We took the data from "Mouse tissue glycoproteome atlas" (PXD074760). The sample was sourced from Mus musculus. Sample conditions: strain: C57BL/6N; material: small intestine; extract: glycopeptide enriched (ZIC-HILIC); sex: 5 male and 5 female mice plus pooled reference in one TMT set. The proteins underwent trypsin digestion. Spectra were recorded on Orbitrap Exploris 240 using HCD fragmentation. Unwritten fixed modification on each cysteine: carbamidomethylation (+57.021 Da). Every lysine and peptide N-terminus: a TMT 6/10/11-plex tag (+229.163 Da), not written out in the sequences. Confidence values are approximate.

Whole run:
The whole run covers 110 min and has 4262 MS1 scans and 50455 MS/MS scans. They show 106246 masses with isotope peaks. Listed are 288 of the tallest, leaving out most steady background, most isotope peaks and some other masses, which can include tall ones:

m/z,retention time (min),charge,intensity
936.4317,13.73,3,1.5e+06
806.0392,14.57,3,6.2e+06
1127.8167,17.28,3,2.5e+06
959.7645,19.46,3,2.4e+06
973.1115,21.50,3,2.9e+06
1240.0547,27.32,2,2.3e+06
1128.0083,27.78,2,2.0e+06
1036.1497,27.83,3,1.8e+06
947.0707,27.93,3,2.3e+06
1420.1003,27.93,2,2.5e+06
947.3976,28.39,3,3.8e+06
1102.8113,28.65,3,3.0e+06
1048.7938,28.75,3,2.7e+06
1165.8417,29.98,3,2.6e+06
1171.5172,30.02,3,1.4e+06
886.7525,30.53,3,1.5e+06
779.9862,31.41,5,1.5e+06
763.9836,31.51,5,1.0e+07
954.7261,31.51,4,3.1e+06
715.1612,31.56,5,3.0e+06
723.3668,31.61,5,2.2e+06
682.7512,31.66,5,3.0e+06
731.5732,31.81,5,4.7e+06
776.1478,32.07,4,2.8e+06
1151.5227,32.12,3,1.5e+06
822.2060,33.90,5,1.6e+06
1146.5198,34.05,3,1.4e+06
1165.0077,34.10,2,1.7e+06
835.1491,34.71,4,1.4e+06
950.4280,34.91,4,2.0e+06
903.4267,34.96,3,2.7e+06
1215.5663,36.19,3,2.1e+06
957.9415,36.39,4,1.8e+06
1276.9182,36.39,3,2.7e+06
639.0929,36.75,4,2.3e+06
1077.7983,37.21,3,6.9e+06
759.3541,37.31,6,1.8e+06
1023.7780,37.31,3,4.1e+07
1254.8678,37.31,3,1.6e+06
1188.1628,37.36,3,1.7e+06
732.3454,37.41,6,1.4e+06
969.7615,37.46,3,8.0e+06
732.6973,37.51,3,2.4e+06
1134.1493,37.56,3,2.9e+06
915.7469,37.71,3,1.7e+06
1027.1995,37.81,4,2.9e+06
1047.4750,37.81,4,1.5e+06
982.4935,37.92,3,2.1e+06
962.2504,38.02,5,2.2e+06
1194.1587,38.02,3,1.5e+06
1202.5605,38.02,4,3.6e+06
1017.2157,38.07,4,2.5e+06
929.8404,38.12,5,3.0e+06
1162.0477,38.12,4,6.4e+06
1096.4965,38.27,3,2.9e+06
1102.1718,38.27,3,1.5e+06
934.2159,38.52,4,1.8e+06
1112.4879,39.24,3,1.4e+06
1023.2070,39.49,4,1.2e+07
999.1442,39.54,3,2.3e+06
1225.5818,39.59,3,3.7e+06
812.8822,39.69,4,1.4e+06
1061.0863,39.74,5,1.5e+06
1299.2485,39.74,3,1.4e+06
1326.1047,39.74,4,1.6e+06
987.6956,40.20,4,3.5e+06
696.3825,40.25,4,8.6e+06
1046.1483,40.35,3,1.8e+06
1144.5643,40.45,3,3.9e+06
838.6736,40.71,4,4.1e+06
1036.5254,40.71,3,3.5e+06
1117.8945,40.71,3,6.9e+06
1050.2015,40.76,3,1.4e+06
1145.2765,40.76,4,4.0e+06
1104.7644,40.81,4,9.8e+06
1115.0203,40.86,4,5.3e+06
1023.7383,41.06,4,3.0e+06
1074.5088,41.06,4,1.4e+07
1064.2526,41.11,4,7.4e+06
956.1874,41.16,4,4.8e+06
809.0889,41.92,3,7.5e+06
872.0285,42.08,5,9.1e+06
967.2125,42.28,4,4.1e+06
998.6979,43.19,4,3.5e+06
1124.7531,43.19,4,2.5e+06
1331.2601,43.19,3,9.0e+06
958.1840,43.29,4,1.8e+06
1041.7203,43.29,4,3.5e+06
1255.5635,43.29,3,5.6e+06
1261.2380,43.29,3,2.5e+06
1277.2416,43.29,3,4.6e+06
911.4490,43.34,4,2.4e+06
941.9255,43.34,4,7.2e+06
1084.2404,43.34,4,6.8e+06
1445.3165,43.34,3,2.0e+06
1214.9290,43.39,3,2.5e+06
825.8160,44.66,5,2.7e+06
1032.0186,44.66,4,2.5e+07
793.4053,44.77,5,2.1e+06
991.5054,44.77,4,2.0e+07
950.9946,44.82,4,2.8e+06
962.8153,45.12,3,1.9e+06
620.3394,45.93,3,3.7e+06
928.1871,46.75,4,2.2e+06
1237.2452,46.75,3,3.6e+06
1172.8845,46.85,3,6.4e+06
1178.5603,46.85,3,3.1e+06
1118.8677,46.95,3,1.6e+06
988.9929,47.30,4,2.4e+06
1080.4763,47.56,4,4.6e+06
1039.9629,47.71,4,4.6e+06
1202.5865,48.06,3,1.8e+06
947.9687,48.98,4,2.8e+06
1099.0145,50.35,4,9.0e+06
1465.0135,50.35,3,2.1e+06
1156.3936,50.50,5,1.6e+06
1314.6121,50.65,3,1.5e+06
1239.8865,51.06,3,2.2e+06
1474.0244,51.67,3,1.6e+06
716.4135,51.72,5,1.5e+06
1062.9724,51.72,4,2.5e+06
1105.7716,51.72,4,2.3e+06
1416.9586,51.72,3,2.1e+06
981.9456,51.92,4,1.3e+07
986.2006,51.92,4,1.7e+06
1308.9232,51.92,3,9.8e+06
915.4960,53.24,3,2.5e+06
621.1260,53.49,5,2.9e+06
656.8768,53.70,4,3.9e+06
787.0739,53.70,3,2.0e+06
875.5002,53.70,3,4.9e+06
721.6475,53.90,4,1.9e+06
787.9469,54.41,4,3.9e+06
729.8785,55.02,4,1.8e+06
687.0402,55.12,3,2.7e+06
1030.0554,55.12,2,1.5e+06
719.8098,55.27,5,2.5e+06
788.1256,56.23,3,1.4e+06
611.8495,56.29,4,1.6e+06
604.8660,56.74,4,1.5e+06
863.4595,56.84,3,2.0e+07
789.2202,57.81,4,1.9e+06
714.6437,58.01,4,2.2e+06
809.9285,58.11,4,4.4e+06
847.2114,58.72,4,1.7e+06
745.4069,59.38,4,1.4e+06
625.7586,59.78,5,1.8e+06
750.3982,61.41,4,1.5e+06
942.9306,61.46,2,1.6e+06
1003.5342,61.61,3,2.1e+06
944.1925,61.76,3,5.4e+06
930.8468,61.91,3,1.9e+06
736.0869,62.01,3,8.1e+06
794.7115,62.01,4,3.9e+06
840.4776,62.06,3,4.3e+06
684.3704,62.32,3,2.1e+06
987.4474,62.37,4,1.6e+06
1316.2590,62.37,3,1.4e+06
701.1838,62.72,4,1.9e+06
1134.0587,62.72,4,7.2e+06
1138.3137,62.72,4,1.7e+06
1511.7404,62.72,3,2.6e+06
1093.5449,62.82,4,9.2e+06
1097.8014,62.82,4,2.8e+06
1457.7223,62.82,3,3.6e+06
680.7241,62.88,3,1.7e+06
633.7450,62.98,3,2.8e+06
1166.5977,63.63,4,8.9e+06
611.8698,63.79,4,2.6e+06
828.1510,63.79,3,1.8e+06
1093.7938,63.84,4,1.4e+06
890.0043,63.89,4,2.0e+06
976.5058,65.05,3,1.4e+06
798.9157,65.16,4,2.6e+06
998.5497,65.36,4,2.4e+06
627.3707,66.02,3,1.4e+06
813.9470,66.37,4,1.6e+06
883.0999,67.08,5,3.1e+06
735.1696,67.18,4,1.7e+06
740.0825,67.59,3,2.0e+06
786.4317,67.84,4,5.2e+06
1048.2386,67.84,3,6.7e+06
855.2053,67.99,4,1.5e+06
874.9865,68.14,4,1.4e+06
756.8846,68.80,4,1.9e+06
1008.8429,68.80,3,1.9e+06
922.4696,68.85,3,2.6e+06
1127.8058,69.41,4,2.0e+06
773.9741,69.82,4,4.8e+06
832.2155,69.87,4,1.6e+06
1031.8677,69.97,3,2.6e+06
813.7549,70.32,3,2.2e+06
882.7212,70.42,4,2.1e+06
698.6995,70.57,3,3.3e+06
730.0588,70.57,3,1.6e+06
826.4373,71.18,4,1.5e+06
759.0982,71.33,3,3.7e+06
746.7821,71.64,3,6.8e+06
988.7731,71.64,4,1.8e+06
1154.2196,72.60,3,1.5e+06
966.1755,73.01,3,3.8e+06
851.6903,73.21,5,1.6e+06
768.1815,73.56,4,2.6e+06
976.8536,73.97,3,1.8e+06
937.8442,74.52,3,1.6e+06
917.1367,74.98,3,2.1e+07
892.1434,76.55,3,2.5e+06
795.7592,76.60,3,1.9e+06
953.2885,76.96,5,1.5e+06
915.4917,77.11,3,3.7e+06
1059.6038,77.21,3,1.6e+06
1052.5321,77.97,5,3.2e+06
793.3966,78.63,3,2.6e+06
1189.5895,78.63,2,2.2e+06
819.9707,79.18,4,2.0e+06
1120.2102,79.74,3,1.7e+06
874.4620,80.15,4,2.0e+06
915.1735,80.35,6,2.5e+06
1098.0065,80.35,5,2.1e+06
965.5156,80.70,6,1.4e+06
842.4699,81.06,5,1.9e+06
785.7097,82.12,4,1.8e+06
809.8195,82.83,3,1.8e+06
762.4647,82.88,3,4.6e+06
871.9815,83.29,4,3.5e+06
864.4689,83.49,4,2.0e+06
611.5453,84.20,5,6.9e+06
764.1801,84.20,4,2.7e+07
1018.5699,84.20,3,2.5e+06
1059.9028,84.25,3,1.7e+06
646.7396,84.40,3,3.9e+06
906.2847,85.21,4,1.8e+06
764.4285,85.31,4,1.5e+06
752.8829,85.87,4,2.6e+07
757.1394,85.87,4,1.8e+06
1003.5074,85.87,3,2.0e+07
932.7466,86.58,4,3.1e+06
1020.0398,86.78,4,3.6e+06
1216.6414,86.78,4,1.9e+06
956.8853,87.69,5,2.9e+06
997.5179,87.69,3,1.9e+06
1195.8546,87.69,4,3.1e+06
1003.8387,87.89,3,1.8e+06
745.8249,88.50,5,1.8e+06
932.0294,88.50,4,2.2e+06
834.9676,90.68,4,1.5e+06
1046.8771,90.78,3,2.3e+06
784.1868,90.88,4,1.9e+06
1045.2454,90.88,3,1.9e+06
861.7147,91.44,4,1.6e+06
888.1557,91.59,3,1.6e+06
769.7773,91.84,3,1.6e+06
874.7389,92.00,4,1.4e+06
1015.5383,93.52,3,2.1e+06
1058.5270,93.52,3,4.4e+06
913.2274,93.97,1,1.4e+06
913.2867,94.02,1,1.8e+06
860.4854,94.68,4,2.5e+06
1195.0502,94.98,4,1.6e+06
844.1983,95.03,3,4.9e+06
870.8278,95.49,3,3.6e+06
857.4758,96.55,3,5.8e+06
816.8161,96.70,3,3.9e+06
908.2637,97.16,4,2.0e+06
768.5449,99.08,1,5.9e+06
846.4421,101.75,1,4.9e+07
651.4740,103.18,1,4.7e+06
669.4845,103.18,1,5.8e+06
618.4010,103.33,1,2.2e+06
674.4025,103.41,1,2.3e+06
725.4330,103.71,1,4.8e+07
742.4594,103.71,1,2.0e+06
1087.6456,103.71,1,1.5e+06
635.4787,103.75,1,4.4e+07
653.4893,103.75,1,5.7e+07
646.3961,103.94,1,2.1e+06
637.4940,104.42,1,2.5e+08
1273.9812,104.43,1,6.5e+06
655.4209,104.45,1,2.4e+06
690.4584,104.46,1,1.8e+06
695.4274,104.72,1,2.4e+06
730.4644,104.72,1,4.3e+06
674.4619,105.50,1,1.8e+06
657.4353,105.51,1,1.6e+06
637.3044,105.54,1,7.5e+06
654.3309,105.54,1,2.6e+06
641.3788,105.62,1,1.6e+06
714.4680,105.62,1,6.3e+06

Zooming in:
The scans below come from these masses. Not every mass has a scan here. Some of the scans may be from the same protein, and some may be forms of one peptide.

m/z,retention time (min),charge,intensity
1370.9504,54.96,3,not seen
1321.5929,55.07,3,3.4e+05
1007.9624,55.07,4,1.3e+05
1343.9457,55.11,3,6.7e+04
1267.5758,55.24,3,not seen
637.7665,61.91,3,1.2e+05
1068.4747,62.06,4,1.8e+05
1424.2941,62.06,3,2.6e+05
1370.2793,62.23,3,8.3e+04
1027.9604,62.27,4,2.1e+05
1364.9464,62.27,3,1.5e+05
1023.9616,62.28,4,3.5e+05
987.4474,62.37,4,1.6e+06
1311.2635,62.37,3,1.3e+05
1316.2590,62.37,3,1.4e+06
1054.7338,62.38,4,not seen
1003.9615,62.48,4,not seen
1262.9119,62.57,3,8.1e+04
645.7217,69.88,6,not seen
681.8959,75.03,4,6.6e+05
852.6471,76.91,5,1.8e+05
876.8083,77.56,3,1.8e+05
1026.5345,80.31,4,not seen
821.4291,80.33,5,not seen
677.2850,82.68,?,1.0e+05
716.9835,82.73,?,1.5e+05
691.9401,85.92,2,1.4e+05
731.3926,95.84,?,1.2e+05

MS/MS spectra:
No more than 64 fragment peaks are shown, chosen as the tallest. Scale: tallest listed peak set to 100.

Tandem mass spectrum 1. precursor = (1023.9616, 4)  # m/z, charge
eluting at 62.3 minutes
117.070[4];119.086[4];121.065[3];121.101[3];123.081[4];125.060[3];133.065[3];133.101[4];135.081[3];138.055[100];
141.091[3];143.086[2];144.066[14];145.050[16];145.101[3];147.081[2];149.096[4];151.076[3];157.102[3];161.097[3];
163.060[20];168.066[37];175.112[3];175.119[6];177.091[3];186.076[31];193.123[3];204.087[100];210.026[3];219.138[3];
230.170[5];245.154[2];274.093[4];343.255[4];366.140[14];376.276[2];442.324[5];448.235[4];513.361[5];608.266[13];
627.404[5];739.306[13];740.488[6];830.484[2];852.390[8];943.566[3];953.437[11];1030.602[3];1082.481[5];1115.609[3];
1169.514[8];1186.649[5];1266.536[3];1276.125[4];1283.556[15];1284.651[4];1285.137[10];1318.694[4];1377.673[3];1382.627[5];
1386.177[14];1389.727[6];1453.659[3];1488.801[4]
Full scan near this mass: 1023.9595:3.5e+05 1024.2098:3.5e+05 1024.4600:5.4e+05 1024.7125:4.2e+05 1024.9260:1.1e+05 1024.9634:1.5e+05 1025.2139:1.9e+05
Identified fragments: no assignments
Peptide call: unknown

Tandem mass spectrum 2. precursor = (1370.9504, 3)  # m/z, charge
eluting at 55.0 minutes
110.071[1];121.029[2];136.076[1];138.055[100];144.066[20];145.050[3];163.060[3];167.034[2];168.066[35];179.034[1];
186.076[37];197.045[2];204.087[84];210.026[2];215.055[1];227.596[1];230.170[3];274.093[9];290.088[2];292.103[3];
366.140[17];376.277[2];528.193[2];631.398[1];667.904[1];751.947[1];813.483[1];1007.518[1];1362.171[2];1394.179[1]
Identified fragments: no assignments
Peptide call: no reliable match

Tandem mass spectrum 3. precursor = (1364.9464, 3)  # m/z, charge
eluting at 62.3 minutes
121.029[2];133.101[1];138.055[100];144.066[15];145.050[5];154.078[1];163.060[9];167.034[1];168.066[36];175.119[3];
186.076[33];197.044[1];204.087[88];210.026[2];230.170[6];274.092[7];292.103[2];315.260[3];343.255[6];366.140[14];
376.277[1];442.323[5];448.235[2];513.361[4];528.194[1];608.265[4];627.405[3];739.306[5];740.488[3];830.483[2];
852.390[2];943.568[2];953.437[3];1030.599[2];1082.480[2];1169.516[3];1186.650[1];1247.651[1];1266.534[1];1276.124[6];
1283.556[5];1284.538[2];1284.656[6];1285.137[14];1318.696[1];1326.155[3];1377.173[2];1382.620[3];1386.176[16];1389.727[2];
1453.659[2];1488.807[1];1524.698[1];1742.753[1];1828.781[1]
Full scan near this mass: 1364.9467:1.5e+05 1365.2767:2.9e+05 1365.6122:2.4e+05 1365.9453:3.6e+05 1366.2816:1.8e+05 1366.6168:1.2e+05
Identified fragments: no assignments
Peptide call: unassigned

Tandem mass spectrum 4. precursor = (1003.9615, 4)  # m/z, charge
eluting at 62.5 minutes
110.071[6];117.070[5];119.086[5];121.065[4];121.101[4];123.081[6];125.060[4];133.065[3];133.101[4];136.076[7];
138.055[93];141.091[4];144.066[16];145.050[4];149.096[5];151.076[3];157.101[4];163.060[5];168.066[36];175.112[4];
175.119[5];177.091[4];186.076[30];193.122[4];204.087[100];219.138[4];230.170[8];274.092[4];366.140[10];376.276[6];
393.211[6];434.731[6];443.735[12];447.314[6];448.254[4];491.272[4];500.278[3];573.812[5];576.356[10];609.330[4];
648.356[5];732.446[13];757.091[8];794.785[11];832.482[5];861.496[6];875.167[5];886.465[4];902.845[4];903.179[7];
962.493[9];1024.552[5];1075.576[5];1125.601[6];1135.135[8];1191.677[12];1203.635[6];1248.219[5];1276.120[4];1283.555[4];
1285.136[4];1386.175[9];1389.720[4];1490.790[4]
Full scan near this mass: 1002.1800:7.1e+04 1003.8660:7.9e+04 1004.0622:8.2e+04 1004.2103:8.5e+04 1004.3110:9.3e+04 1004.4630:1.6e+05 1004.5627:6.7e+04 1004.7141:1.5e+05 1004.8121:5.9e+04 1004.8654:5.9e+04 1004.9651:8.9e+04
Identified fragments: no assignments
Peptide call: no reliable match

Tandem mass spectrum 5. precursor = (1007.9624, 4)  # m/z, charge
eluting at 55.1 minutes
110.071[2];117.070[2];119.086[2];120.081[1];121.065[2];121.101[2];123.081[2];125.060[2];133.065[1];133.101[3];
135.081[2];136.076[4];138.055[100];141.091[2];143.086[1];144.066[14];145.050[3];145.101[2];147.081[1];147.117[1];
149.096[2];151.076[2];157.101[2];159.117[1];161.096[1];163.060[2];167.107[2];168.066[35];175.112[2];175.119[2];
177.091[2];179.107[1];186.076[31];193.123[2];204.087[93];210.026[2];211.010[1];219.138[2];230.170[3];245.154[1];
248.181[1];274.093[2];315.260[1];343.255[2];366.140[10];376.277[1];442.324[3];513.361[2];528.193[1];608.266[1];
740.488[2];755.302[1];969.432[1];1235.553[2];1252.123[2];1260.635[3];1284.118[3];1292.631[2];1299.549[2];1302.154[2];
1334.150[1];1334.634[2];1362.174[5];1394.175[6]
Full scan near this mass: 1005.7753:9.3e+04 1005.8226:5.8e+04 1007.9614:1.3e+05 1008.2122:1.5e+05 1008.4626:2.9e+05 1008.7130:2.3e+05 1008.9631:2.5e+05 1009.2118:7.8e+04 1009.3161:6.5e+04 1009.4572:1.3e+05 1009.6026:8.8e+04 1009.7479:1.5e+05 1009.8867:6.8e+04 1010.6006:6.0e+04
Identified fragments:
m/z 138.06: ox HexNAc fragment
m/z 204.09: ox HexNAc
m/z 168.07: ox HexNAc-2H2O
m/z 186.08: ox HexNAc-H2O
m/z 144.07: ox HexNAc fragment
m/z 366.14: ox HexHexNAc
m/z 1394.18: Y1 2+
m/z 230.17: tag ion
m/z 442.32: b2
m/z 343.26: b1
m/z 1292.63: Y0 2+
m/z 175.12: y1
m/z 1299.55: y10
m/z 1235.55: y10-CH4SO
m/z 513.36: b3
m/z 740.49: b5
m/z 608.27: y4
m/z 969.43: y7
m/z 755.30: y5
m/z 528.19: ox Hex2HexNAc
m/z 315.26: a1
Peptide call: IVANLSGCAAVNSETLM(ox)CCLR plus an N-glycan near 1445 Da; its composition is open (0.90)
From: Pyrethroid hydrolase Ces2e (Ces2e, Q8BK48)

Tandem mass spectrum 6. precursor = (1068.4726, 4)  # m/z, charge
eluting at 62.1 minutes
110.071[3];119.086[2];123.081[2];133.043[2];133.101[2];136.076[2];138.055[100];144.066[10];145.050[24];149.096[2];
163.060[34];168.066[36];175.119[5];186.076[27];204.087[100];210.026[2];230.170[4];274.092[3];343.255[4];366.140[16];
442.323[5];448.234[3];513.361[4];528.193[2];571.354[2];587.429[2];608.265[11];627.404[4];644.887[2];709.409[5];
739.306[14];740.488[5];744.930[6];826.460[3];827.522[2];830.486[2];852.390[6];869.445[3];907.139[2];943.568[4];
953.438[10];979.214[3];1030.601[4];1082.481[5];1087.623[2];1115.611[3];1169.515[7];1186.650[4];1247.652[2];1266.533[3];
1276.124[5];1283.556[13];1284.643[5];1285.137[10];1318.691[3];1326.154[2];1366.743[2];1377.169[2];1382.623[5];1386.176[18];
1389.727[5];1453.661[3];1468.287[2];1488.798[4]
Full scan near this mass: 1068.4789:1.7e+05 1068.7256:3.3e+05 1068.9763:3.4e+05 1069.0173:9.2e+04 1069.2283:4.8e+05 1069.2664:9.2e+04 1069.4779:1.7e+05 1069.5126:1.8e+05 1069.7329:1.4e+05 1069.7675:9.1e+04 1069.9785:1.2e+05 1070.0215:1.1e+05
Identified fragments:
m/z 204.09: ox HexNAc
m/z 138.06: ox HexNAc fragment
m/z 168.07: ox HexNAc-2H2O
m/z 186.08: ox HexNAc-H2O
m/z 1386.18: Y1 2+
m/z 366.14: ox HexHexNAc
m/z 739.31: y5
m/z 1283.56: y10
m/z 608.27: y4
m/z 1285.14: Y0 2+ 13C
m/z 953.44: y7
m/z 144.07: ox HexNAc fragment
m/z 1169.52: y9
m/z 852.39: y6
m/z 740.49: b5
m/z 1284.64: Y0 2+
m/z 175.12: y1
m/z 1382.62: y11
m/z 1082.48: y8
m/z 442.32: b2
m/z 230.17: tag ion
m/z 1186.65: b10
m/z 343.26: b1
m/z 627.40: b4
m/z 513.36: b3
m/z 448.23: y3
m/z 1266.53: y10-NH3
m/z 1115.61: b9
m/z 1453.66: y12
m/z 133.04: imm. C(cam)
m/z 528.19: ox Hex2HexNAc
m/z 827.52: b6
Peptide call: IVAN(HexNAc2Hex8)LSGCAAVNSETLMCCLR (0.90)
From: Pyrethroid hydrolase Ces2e (Ces2e, Q8BK48)

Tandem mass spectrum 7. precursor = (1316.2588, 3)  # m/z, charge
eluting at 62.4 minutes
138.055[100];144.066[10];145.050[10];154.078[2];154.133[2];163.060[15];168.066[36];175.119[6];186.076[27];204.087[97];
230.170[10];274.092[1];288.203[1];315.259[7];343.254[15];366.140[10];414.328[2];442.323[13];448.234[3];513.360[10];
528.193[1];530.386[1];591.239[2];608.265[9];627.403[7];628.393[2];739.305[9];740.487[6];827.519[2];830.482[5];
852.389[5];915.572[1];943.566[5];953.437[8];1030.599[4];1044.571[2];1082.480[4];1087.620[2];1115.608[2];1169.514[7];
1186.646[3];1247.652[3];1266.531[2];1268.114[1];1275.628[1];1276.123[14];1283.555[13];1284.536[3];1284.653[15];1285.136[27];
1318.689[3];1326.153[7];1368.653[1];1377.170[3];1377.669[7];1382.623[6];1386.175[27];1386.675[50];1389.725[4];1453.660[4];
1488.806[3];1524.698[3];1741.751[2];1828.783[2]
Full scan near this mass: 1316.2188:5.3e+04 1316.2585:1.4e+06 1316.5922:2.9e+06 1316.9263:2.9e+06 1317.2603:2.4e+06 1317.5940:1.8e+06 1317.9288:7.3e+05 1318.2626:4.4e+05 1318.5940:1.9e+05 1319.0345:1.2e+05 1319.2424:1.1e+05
Identified fragments: no assignments
Peptide call: no peptide assigned

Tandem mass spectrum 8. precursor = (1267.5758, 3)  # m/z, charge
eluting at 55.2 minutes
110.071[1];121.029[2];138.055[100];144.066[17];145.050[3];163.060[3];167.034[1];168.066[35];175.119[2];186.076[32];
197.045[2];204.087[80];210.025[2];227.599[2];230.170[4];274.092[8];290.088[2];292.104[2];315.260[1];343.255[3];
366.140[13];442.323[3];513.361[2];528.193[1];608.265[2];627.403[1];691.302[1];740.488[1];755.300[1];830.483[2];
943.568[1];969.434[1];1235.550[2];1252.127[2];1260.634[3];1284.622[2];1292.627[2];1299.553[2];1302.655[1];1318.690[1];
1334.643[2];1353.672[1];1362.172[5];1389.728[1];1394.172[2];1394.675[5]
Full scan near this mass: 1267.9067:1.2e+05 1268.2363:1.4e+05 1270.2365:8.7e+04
Identified fragments:
m/z 138.06: ox HexNAc fragment
m/z 204.09: ox HexNAc
m/z 168.07: ox HexNAc-2H2O
m/z 186.08: ox HexNAc-H2O
m/z 144.07: ox HexNAc fragment
m/z 366.14: ox HexHexNAc
m/z 1394.68: Y1 2+ 13C
m/z 230.17: tag ion
m/z 442.32: b2
m/z 343.26: b1
m/z 513.36: b3
m/z 1394.17: Y1 2+
m/z 1235.55: y10-CH4SO
m/z 175.12: y1
m/z 1292.63: Y0 2+
m/z 608.27: y4
m/z 1299.55: y10
m/z 528.19: ox Hex2HexNAc
m/z 740.49: b5
m/z 969.43: y7
m/z 627.40: b4
m/z 755.30: y5
m/z 691.30: y11-NH3 2+
m/z 315.26: a1
Peptide call: IVANLSGCAAVNSETLM(ox)CCLR carrying about 1216 Da of N-glycan of unsettled composition (0.90)
From: Pyrethroid hydrolase Ces2e (Ces2e, Q8BK48)

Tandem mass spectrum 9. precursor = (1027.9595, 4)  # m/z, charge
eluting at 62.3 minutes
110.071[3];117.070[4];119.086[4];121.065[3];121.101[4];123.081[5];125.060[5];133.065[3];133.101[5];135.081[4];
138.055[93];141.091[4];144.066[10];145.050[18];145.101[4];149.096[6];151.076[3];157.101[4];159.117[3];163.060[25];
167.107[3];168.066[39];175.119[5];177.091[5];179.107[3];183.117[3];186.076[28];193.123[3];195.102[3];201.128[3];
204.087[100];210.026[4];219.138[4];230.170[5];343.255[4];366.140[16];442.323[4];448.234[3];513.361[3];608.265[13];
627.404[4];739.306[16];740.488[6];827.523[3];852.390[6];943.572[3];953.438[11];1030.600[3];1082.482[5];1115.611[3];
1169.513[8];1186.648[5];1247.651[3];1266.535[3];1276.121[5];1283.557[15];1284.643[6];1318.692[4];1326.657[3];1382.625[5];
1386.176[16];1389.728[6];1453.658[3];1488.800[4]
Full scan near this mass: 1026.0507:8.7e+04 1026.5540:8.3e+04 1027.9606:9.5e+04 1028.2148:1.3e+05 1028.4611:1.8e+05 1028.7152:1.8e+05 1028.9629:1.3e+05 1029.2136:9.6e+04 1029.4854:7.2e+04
Identified fragments:
m/z 204.09: ox HexNAc
m/z 138.06: ox HexNAc fragment
m/z 168.07: ox HexNAc-2H2O
m/z 186.08: ox HexNAc-H2O
m/z 1386.18: Y1 2+
m/z 366.14: ox HexHexNAc
m/z 739.31: y5
m/z 1283.56: y10
m/z 608.27: y4
m/z 953.44: y7
m/z 144.07: ox HexNAc fragment
m/z 1169.51: y9
m/z 852.39: y6
m/z 740.49: b5
m/z 1284.64: Y0 2+
m/z 175.12: y1
m/z 1082.48: y8
m/z 230.17: tag ion
m/z 1186.65: b10
m/z 1382.63: y11
m/z 442.32: b2
m/z 343.26: b1
m/z 627.40: b4
m/z 1266.54: y10-NH3
m/z 1115.61: b9
m/z 448.23: y3
m/z 513.36: b3
m/z 1453.66: y12
m/z 827.52: b6
Peptide call: IVAN(HexNAc2Hex7)LSGCAAVNSETLMCCLR (0.90)
From: Pyrethroid hydrolase Ces2e (Ces2e, Q8BK48)

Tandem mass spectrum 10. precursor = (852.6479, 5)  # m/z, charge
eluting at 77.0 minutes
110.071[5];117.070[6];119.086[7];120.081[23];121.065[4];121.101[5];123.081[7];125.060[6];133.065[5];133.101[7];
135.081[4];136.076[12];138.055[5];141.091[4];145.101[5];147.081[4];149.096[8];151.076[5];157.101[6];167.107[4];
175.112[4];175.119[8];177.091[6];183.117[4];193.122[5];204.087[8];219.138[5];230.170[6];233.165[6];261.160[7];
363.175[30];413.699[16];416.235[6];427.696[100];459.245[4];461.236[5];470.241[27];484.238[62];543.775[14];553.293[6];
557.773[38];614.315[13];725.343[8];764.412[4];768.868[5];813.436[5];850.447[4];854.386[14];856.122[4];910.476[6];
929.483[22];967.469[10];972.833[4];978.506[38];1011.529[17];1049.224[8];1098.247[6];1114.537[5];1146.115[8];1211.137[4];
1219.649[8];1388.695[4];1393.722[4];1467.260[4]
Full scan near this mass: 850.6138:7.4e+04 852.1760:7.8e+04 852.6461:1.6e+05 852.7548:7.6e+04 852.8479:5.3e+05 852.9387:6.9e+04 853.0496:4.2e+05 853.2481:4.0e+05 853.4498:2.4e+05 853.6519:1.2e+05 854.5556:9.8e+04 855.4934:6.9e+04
Identified fragments:
m/z 427.70: b6 2+
m/z 484.24: b7 2+
m/z 978.51: y22 3+
m/z 557.77: b8 2+
m/z 363.18: b5 2+
m/z 120.08: imm. F
m/z 929.48: y21 3+
m/z 1011.53: y23 3+
m/z 854.39: b6
m/z 614.32: b9 2+
m/z 136.08: imm. Y
m/z 967.47: b7
m/z 1219.65: y18 2+
m/z 1146.12: y17 2+
m/z 175.12: y1
m/z 1049.22: y24 3+
m/z 725.34: b5
m/z 261.16: int. IF
m/z 910.48: y20 3+
m/z 233.17: int. IF-CO
m/z 230.17: tag ion
m/z 416.24: b2
m/z 1098.25: y25 3+
m/z 553.29: b3
m/z 768.87: y12 2+
m/z 813.44: y18 3+
m/z 1114.54: b8
m/z 110.07: imm. H
m/z 1467.26: y22 2+
m/z 1211.14: y18-NH3 2+
m/z 1393.72: y21 2+
m/z 764.41: y17 3+
m/z 459.25: y7 2+
m/z 856.12: y19 3+
Peptide call: ADHGDEIFLVFGYQFGNIKLPYTEEEEQLSRR (0.99)
From: Pyrethroid hydrolase Ces2e (Ces2e, Q8BK48)

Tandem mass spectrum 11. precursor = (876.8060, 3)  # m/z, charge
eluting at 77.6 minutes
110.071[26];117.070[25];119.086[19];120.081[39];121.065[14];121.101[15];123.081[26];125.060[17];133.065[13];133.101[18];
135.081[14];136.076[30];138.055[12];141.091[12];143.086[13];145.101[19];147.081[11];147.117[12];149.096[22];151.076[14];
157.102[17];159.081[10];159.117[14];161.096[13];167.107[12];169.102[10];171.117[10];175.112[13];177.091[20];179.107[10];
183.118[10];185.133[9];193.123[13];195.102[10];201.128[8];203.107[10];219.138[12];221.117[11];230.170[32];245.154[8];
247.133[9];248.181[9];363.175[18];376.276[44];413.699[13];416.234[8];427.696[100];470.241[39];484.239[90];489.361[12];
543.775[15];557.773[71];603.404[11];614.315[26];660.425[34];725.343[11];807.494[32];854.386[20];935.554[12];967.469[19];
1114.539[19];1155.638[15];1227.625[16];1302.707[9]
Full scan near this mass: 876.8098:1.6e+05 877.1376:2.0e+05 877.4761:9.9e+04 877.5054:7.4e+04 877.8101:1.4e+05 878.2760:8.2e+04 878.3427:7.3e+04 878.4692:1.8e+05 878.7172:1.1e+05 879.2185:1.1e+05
Relative to scan 10, this peptide measures about 1630.81 Da lighter. Shared peaks include that scan's b5 2+, b6, b6 2+, b7, b7 2+, b8, b8 2+ and b9 2+.
Identified fragments:
m/z 427.70: b6 2+
m/z 484.24: b7 2+
m/z 557.77: b8 2+
m/z 376.28: y1
m/z 120.08: imm. F
m/z 660.43: y4
m/z 230.17: tag ion
m/z 807.49: y5
m/z 136.08: imm. Y
m/z 110.07: imm. H
m/z 614.32: b9 2+
m/z 854.39: b6
m/z 1114.54: b8
m/z 967.47: b7
m/z 363.18: b5 2+
m/z 1227.63: b9
m/z 1155.64: y8
m/z 489.36: y2
m/z 935.55: y6
m/z 725.34: b5
m/z 603.40: y3
m/z 1302.71: y9
m/z 416.23: b2
Peptide call: ADHGDEIFLVFGYQFGNIK (0.99)
From: Pyrethroid hydrolase Ces2e (Ces2e, Q8BK48)

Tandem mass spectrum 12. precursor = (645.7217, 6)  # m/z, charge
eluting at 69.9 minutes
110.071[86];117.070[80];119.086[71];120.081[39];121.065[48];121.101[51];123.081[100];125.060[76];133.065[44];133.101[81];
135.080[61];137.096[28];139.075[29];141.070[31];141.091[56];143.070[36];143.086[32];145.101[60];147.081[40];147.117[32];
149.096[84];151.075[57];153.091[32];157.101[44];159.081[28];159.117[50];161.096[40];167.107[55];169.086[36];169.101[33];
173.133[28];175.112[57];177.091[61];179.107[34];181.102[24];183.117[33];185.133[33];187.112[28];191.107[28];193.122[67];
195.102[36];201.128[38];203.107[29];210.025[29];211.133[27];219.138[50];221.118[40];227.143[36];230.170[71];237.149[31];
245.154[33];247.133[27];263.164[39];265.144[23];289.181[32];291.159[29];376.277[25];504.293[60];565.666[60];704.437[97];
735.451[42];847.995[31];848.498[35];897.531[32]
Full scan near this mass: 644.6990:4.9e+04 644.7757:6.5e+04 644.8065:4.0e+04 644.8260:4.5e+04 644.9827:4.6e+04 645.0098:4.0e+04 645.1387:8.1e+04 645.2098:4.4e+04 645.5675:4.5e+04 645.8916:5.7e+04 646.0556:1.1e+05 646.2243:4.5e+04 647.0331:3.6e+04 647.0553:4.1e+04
Identified fragments:
m/z 704.44: y11 2+
m/z 110.07: imm. H
m/z 230.17: tag ion
m/z 565.67: b12 3+
m/z 504.29: b10 3+
m/z 735.45: y7
m/z 120.08: imm. F
m/z 848.50: b12 2+ 13C
m/z 897.53: b13 2+
m/z 848.00: b12 2+
Peptide call: GSLVHVKDTDIAVHTFLGIPFAKPPVGPLR (0.60) or none of these (0.40)
From: Pyrethroid hydrolase Ces2e (Ces2e, Q8BK48), if the peptide is right

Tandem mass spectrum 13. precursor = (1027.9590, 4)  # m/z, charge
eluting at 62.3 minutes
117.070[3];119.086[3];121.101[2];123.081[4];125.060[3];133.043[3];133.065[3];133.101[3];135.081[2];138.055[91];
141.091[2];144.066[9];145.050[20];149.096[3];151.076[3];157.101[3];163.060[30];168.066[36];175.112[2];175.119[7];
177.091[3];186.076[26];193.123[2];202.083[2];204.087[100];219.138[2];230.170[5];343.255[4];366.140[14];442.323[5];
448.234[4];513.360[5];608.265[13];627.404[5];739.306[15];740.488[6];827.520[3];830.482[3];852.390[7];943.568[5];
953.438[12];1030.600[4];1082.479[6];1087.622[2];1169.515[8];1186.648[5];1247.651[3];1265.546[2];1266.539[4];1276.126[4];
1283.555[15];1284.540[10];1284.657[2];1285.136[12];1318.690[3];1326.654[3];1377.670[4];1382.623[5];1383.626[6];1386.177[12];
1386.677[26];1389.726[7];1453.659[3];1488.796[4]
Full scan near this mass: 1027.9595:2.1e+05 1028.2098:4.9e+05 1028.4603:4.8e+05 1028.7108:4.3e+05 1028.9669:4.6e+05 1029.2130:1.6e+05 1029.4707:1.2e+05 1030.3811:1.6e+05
Identified fragments: no assignments
Peptide call: none found

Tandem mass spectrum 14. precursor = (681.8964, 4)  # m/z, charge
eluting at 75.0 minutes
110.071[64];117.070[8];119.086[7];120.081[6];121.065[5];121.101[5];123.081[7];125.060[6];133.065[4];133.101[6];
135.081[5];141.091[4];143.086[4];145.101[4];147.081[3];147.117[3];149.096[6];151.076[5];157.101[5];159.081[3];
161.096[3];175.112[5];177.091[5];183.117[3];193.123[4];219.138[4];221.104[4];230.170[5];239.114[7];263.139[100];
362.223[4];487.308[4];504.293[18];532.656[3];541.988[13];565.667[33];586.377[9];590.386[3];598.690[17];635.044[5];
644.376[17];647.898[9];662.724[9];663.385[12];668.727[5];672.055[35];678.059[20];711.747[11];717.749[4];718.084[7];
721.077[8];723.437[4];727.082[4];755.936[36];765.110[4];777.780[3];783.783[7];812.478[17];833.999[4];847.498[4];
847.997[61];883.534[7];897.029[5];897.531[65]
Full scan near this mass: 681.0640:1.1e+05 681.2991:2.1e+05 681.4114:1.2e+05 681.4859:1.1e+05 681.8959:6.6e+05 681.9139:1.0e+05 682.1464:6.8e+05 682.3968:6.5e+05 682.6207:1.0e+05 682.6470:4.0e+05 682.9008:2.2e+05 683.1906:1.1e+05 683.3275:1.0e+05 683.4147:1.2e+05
Identified fragments:
m/z 263.14: y2
m/z 897.53: b13 2+
m/z 110.07: imm. H
m/z 848.00: b12 2+
m/z 755.94: b10 2+
m/z 565.67: b12 3+
m/z 678.06: b15 3+
m/z 504.29: b10 3+
m/z 812.48: b11 2+
m/z 644.38: b14 3+
m/z 598.69: b13 3+
m/z 541.99: b11 3+
m/z 647.90: b8 2+
m/z 586.38: b4
m/z 239.11: int. HT
m/z 783.78: b18 3+
m/z 120.08: imm. F
m/z 230.17: tag ion
m/z 221.10: int. HT-H2O
m/z 723.44: b5
m/z 362.22: b5 2+
m/z 487.31: b3
m/z 727.08: b16 3+
m/z 590.39: b7 2+
Peptide call: GSLVHVKDTDIAVHTFLGIPF (0.99)
From: Pyrethroid hydrolase Ces2e (Ces2e, Q8BK48)

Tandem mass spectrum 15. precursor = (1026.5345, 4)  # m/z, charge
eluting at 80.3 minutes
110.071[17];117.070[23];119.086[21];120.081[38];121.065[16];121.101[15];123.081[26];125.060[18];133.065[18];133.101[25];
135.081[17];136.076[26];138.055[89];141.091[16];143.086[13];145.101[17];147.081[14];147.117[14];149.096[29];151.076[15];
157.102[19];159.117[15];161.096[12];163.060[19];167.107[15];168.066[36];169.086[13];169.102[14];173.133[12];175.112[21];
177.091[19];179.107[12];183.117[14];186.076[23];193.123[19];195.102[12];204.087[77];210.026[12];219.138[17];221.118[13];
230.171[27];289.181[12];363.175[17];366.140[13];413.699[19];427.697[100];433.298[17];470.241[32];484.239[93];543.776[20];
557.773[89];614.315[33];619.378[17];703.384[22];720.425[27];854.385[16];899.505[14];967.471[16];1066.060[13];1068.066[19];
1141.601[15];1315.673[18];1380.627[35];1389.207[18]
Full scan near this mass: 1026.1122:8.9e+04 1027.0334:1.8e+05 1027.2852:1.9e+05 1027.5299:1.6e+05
Compared with scan 10, this peptide measures about 156.09 Da lighter. The peaks in common include scan 10's b5 2+, b6, b6 2+, b7, b7 2+, b8 2+ and b9 2+. Shifted by that mass, divided by the ion's charge: that scan's y17 2+ to 1068.07 (y16 2+ here), y18 2+ to 1141.60 (y17 2+ here), y21 2+ to 1315.67 (y20 2+ here), y22 2+ to 1389.21 (y21 2+ here).
Identified fragments:
m/z 427.70: b6 2+
m/z 484.24: b7 2+
m/z 557.77: b8 2+
m/z 120.08: imm. F
m/z 1380.63: y11
m/z 614.32: b9 2+
m/z 230.17: tag ion
m/z 136.08: imm. Y
m/z 1068.07: y16 2+
m/z 1315.67: y20 2+
m/z 1389.21: y21 2+
m/z 110.07: imm. H
m/z 363.18: b5 2+
m/z 967.47: b7
m/z 854.39: b6
m/z 1141.60: y17 2+
Peptide call: ADHGDEIFLVFGYQFGNIKLPYTEEEEQLSR (0.90)
From: Pyrethroid hydrolase Ces2e (Ces2e, Q8BK48)

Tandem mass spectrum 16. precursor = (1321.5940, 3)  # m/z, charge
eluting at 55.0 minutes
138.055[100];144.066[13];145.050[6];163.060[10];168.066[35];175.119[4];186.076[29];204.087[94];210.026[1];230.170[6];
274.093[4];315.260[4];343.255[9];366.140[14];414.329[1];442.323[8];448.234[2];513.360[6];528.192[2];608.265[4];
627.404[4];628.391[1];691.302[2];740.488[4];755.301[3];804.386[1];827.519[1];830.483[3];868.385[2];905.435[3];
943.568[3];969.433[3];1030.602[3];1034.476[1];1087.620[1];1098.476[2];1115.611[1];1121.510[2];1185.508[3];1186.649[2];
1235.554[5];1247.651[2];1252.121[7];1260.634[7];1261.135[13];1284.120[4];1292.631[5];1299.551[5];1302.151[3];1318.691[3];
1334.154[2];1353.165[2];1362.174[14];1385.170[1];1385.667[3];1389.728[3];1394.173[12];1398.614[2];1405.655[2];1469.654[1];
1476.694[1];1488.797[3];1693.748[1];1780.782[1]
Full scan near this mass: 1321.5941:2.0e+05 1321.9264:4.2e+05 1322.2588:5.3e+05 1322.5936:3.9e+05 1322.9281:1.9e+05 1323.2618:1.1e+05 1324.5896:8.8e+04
Identified fragments:
m/z 138.06: ox HexNAc fragment
m/z 204.09: ox HexNAc
m/z 168.07: ox HexNAc-2H2O
m/z 186.08: ox HexNAc-H2O
m/z 366.14: ox HexHexNAc
m/z 144.07: ox HexNAc fragment
m/z 1394.17: Y1 2+
m/z 343.26: b1
m/z 442.32: b2
m/z 230.17: tag ion
m/z 513.36: b3
m/z 1292.63: Y0 2+
m/z 1235.55: y10-CH4SO
m/z 1299.55: y10
m/z 175.12: y1
m/z 608.27: y4
m/z 740.49: b5
m/z 627.40: b4
m/z 315.26: a1
m/z 969.43: y7
m/z 755.30: y5
m/z 905.44: y7-CH4SO
m/z 1185.51: y9
m/z 691.30: y11-NH3 2+
m/z 1121.51: y20 2+
m/z 1186.65: b10
m/z 1405.66: y12-CH4SO
m/z 1398.61: y11
m/z 1098.48: y8
m/z 528.19: ox Hex2HexNAc
m/z 868.39: y6
m/z 448.23: y3
m/z 1693.75: y15-CH4SO
m/z 1780.78: y16-CH4SO
m/z 827.52: b6
m/z 1087.62: a9
m/z 1034.48: y8-CH4SO
m/z 1476.69: y13-CH4SO
m/z 804.39: y6-CH4SO
m/z 414.33: a2
m/z 1469.65: y12
m/z 1115.61: b9
Peptide call: IVANLSGCAAVNSETLM(ox)CCLR carrying about 1379 Da of N-glycan of unsettled composition (0.90)
From: Pyrethroid hydrolase Ces2e (Ces2e, Q8BK48)

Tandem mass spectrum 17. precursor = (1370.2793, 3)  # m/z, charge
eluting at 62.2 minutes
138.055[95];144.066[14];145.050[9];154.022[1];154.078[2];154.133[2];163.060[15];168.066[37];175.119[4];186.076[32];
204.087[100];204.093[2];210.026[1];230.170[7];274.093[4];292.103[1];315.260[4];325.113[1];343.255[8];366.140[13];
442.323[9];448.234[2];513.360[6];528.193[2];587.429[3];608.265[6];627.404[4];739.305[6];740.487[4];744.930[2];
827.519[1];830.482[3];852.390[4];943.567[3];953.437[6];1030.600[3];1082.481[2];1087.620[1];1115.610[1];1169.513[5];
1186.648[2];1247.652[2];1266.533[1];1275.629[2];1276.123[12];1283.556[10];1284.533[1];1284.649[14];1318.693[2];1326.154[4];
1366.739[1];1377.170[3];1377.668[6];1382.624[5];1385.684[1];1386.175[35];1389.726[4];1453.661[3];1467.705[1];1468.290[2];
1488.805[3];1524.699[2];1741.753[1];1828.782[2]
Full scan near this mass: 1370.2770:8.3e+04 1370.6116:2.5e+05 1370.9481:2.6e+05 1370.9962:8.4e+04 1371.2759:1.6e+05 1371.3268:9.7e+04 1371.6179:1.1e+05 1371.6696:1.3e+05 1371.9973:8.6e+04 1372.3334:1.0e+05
Identified fragments: no assignments
Peptide call: no confident match

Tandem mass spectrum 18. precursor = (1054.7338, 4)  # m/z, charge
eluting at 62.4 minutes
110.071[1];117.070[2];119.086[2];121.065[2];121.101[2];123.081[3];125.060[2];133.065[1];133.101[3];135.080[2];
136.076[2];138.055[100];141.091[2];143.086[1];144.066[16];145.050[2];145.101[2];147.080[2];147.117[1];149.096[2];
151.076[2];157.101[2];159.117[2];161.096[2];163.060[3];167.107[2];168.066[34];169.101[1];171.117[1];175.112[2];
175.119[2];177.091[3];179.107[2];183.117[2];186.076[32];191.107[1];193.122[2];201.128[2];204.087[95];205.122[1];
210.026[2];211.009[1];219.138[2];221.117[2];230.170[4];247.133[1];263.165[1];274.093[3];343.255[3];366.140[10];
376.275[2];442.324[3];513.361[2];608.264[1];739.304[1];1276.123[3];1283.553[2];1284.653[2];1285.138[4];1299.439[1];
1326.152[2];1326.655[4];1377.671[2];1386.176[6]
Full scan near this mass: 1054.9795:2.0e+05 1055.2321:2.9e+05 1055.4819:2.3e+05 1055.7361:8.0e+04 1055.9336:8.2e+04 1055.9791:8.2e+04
Identified fragments: no assignments
Peptide call: none found

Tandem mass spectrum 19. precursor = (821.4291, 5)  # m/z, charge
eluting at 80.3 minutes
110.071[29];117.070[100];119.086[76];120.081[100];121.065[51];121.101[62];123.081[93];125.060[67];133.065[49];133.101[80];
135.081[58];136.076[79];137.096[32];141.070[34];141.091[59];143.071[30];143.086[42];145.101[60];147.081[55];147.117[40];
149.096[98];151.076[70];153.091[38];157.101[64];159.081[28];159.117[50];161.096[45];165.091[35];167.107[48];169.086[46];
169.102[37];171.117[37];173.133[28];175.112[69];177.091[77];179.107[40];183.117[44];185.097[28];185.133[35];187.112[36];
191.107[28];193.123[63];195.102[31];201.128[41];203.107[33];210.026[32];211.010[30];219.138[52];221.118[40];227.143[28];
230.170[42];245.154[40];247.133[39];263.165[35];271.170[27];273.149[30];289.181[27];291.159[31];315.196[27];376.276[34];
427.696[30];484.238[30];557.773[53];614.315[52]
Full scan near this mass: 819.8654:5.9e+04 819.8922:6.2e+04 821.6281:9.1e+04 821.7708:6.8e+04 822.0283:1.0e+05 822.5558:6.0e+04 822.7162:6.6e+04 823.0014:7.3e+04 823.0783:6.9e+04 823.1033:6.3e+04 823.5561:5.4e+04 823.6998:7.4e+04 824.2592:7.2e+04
Same neutral mass as scan 15, at another charge and at about the same time. Shared peaks include scan 15's b6 2+, b7 2+, b8 2+ and b9 2+.
Identified fragments:
m/z 120.08: imm. F
m/z 136.08: imm. Y
m/z 557.77: b8 2+
m/z 614.32: b9 2+
m/z 230.17: tag ion
m/z 427.70: b6 2+
m/z 484.24: b7 2+
m/z 110.07: imm. H
Peptide call: ADHGDEIFLVFGYQFGNIKLPYTEEEEQLSR (0.60) or none of these (0.40)
From: Pyrethroid hydrolase Ces2e (Ces2e, Q8BK48), if the peptide is right

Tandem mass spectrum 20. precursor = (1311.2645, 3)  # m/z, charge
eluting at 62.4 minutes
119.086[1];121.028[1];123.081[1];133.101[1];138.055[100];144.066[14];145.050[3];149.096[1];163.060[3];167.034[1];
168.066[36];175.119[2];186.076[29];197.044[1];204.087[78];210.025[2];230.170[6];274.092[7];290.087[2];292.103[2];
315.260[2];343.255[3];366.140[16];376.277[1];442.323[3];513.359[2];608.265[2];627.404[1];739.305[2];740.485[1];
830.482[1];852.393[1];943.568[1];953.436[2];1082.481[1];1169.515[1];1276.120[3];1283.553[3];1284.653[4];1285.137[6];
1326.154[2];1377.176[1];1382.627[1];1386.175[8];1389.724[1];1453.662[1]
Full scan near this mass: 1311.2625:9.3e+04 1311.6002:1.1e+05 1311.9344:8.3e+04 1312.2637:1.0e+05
Identified fragments: no assignments
Peptide call: none found

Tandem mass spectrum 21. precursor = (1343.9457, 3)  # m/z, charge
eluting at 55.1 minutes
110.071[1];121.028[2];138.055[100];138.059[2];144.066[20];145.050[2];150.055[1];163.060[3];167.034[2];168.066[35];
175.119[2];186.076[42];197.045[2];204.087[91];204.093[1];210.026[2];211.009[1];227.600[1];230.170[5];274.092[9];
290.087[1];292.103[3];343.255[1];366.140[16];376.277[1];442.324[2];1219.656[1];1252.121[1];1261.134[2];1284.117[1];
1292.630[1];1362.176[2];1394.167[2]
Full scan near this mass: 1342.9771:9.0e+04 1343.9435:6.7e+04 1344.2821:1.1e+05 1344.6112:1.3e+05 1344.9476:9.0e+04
Identified fragments: no assignments
Peptide call: unknown

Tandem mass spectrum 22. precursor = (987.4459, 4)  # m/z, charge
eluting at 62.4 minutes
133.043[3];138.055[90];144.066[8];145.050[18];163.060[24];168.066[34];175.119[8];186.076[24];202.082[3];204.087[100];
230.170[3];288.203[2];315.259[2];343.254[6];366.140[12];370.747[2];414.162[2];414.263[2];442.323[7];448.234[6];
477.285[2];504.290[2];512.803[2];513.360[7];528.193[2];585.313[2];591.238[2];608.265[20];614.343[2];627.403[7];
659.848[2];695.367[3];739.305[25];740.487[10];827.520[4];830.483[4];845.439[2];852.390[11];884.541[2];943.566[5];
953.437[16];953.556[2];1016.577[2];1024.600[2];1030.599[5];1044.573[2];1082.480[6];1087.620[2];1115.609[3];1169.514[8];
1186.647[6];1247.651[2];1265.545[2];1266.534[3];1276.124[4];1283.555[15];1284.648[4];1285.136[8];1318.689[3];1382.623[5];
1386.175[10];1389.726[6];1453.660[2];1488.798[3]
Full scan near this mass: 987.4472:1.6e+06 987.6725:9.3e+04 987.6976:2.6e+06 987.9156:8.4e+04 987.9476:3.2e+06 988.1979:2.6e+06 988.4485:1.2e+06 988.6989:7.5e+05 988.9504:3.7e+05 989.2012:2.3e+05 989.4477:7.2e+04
Identified fragments: no assignments
Peptide call: no confident match

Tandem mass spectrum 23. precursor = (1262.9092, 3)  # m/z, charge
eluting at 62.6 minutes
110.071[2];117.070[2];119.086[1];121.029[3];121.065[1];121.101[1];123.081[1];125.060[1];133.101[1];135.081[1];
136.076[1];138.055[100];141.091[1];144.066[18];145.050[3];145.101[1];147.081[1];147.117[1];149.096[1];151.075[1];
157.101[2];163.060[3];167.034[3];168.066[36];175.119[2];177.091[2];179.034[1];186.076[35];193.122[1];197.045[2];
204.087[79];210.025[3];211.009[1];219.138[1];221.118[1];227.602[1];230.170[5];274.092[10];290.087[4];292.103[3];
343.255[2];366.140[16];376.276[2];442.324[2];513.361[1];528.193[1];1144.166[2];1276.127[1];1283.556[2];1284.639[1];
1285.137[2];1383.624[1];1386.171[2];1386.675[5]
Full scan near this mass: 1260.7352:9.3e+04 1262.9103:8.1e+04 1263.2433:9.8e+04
Identified fragments:
m/z 138.06: ox HexNAc fragment
m/z 204.09: ox HexNAc
m/z 168.07: ox HexNAc-2H2O
m/z 186.08: ox HexNAc-H2O
m/z 144.07: ox HexNAc fragment
m/z 366.14: ox HexHexNAc
m/z 230.17: tag ion
m/z 1386.68: Y1 2+ 13C
m/z 1285.14: Y0 2+ 13C
m/z 343.26: b1
m/z 442.32: b2
m/z 1283.56: y10
m/z 1386.17: Y1 2+
m/z 175.12: y1
m/z 528.19: ox Hex2HexNAc
m/z 1284.64: Y0 2+
m/z 513.36: b3
Peptide call: IVANLSGCAAVNSETLMCCLR, glycosylated (about 1216 Da of glycan, composition uncertain), taking the precursor as the M+2 isotope peak (0.90)
From: Pyrethroid hydrolase Ces2e (Ces2e, Q8BK48)

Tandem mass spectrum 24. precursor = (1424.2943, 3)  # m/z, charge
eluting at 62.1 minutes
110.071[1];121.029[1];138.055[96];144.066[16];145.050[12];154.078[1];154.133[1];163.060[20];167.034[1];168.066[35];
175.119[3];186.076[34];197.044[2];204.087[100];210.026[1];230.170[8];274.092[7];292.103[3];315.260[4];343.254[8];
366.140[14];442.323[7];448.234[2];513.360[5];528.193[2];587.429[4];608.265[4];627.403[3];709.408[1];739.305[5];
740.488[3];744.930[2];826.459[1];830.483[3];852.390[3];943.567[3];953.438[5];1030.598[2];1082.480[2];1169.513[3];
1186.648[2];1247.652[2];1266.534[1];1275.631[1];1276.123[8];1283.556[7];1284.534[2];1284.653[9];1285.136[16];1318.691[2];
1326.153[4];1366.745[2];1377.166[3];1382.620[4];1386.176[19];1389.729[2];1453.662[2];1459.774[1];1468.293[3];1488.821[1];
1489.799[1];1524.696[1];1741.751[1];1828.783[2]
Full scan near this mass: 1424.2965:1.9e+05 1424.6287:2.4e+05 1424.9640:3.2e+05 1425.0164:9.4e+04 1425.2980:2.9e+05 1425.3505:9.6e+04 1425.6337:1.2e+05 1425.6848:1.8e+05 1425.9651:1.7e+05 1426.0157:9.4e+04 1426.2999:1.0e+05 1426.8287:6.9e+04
Identified fragments: no assignments
Peptide call: no confident match

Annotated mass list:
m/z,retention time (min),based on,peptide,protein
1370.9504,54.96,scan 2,no label,-
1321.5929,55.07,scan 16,"IVANLSGCAAVNSETLM(ox)CCLR, glycosylated (about 1379 Da of glycan, composition uncertain)",Ces2e
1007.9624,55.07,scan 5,"IVANLSGCAAVNSETLM(ox)CCLR, glycosylated (about 1445 Da of glycan, composition uncertain)",Ces2e
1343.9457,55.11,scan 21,no label,-
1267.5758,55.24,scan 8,IVANLSGCAAVNSETLM(ox)CCLR carrying about 1216 Da of N-glycan of unsettled composition,Ces2e
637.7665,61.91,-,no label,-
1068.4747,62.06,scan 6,IVAN(HexNAc2Hex8)LSGCAAVNSETLMCCLR,Ces2e
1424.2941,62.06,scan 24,no label,-
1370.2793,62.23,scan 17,no label,-
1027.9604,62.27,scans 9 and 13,IVAN(HexNAc2Hex7)LSGCAAVNSETLMCCLR,Ces2e
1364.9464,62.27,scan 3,no label,-
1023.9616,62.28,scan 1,no label,-
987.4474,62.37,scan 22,no label,-
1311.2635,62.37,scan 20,no label,-
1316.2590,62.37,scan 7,no label,-
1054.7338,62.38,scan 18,no label,-
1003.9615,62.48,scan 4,no label,-
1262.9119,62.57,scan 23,"IVANLSGCAAVNSETLMCCLR carrying about 1216 Da of N-glycan of unsettled composition, taking the precursor as the M+2 isotope peak",Ces2e
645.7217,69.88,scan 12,GSLVHVKDTDIAVHTFLGIPFAKPPVGPLR (uncertain),"Ces2e, if the peptide is right"
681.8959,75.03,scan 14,GSLVHVKDTDIAVHTFLGIPF,Ces2e
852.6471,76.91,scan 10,ADHGDEIFLVFGYQFGNIKLPYTEEEEQLSRR,Ces2e
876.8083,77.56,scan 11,ADHGDEIFLVFGYQFGNIK,Ces2e
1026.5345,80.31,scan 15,ADHGDEIFLVFGYQFGNIKLPYTEEEEQLSR,Ces2e
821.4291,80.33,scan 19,ADHGDEIFLVFGYQFGNIKLPYTEEEEQLSR (uncertain),"Ces2e, if the peptide is right"
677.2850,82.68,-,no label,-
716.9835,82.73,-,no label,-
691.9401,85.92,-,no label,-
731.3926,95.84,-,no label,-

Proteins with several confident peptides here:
- Scans 5, 6, 8, 9, 10, 11, 14, 15, 16 and 23: 5 peptides of Pyrethroid hydrolase Ces2e (Ces2e, Q8BK48). These scans cover residues 43-63, 273-293 and 455-486 of its 559 residues. Scans 12 and 19 may belong here too.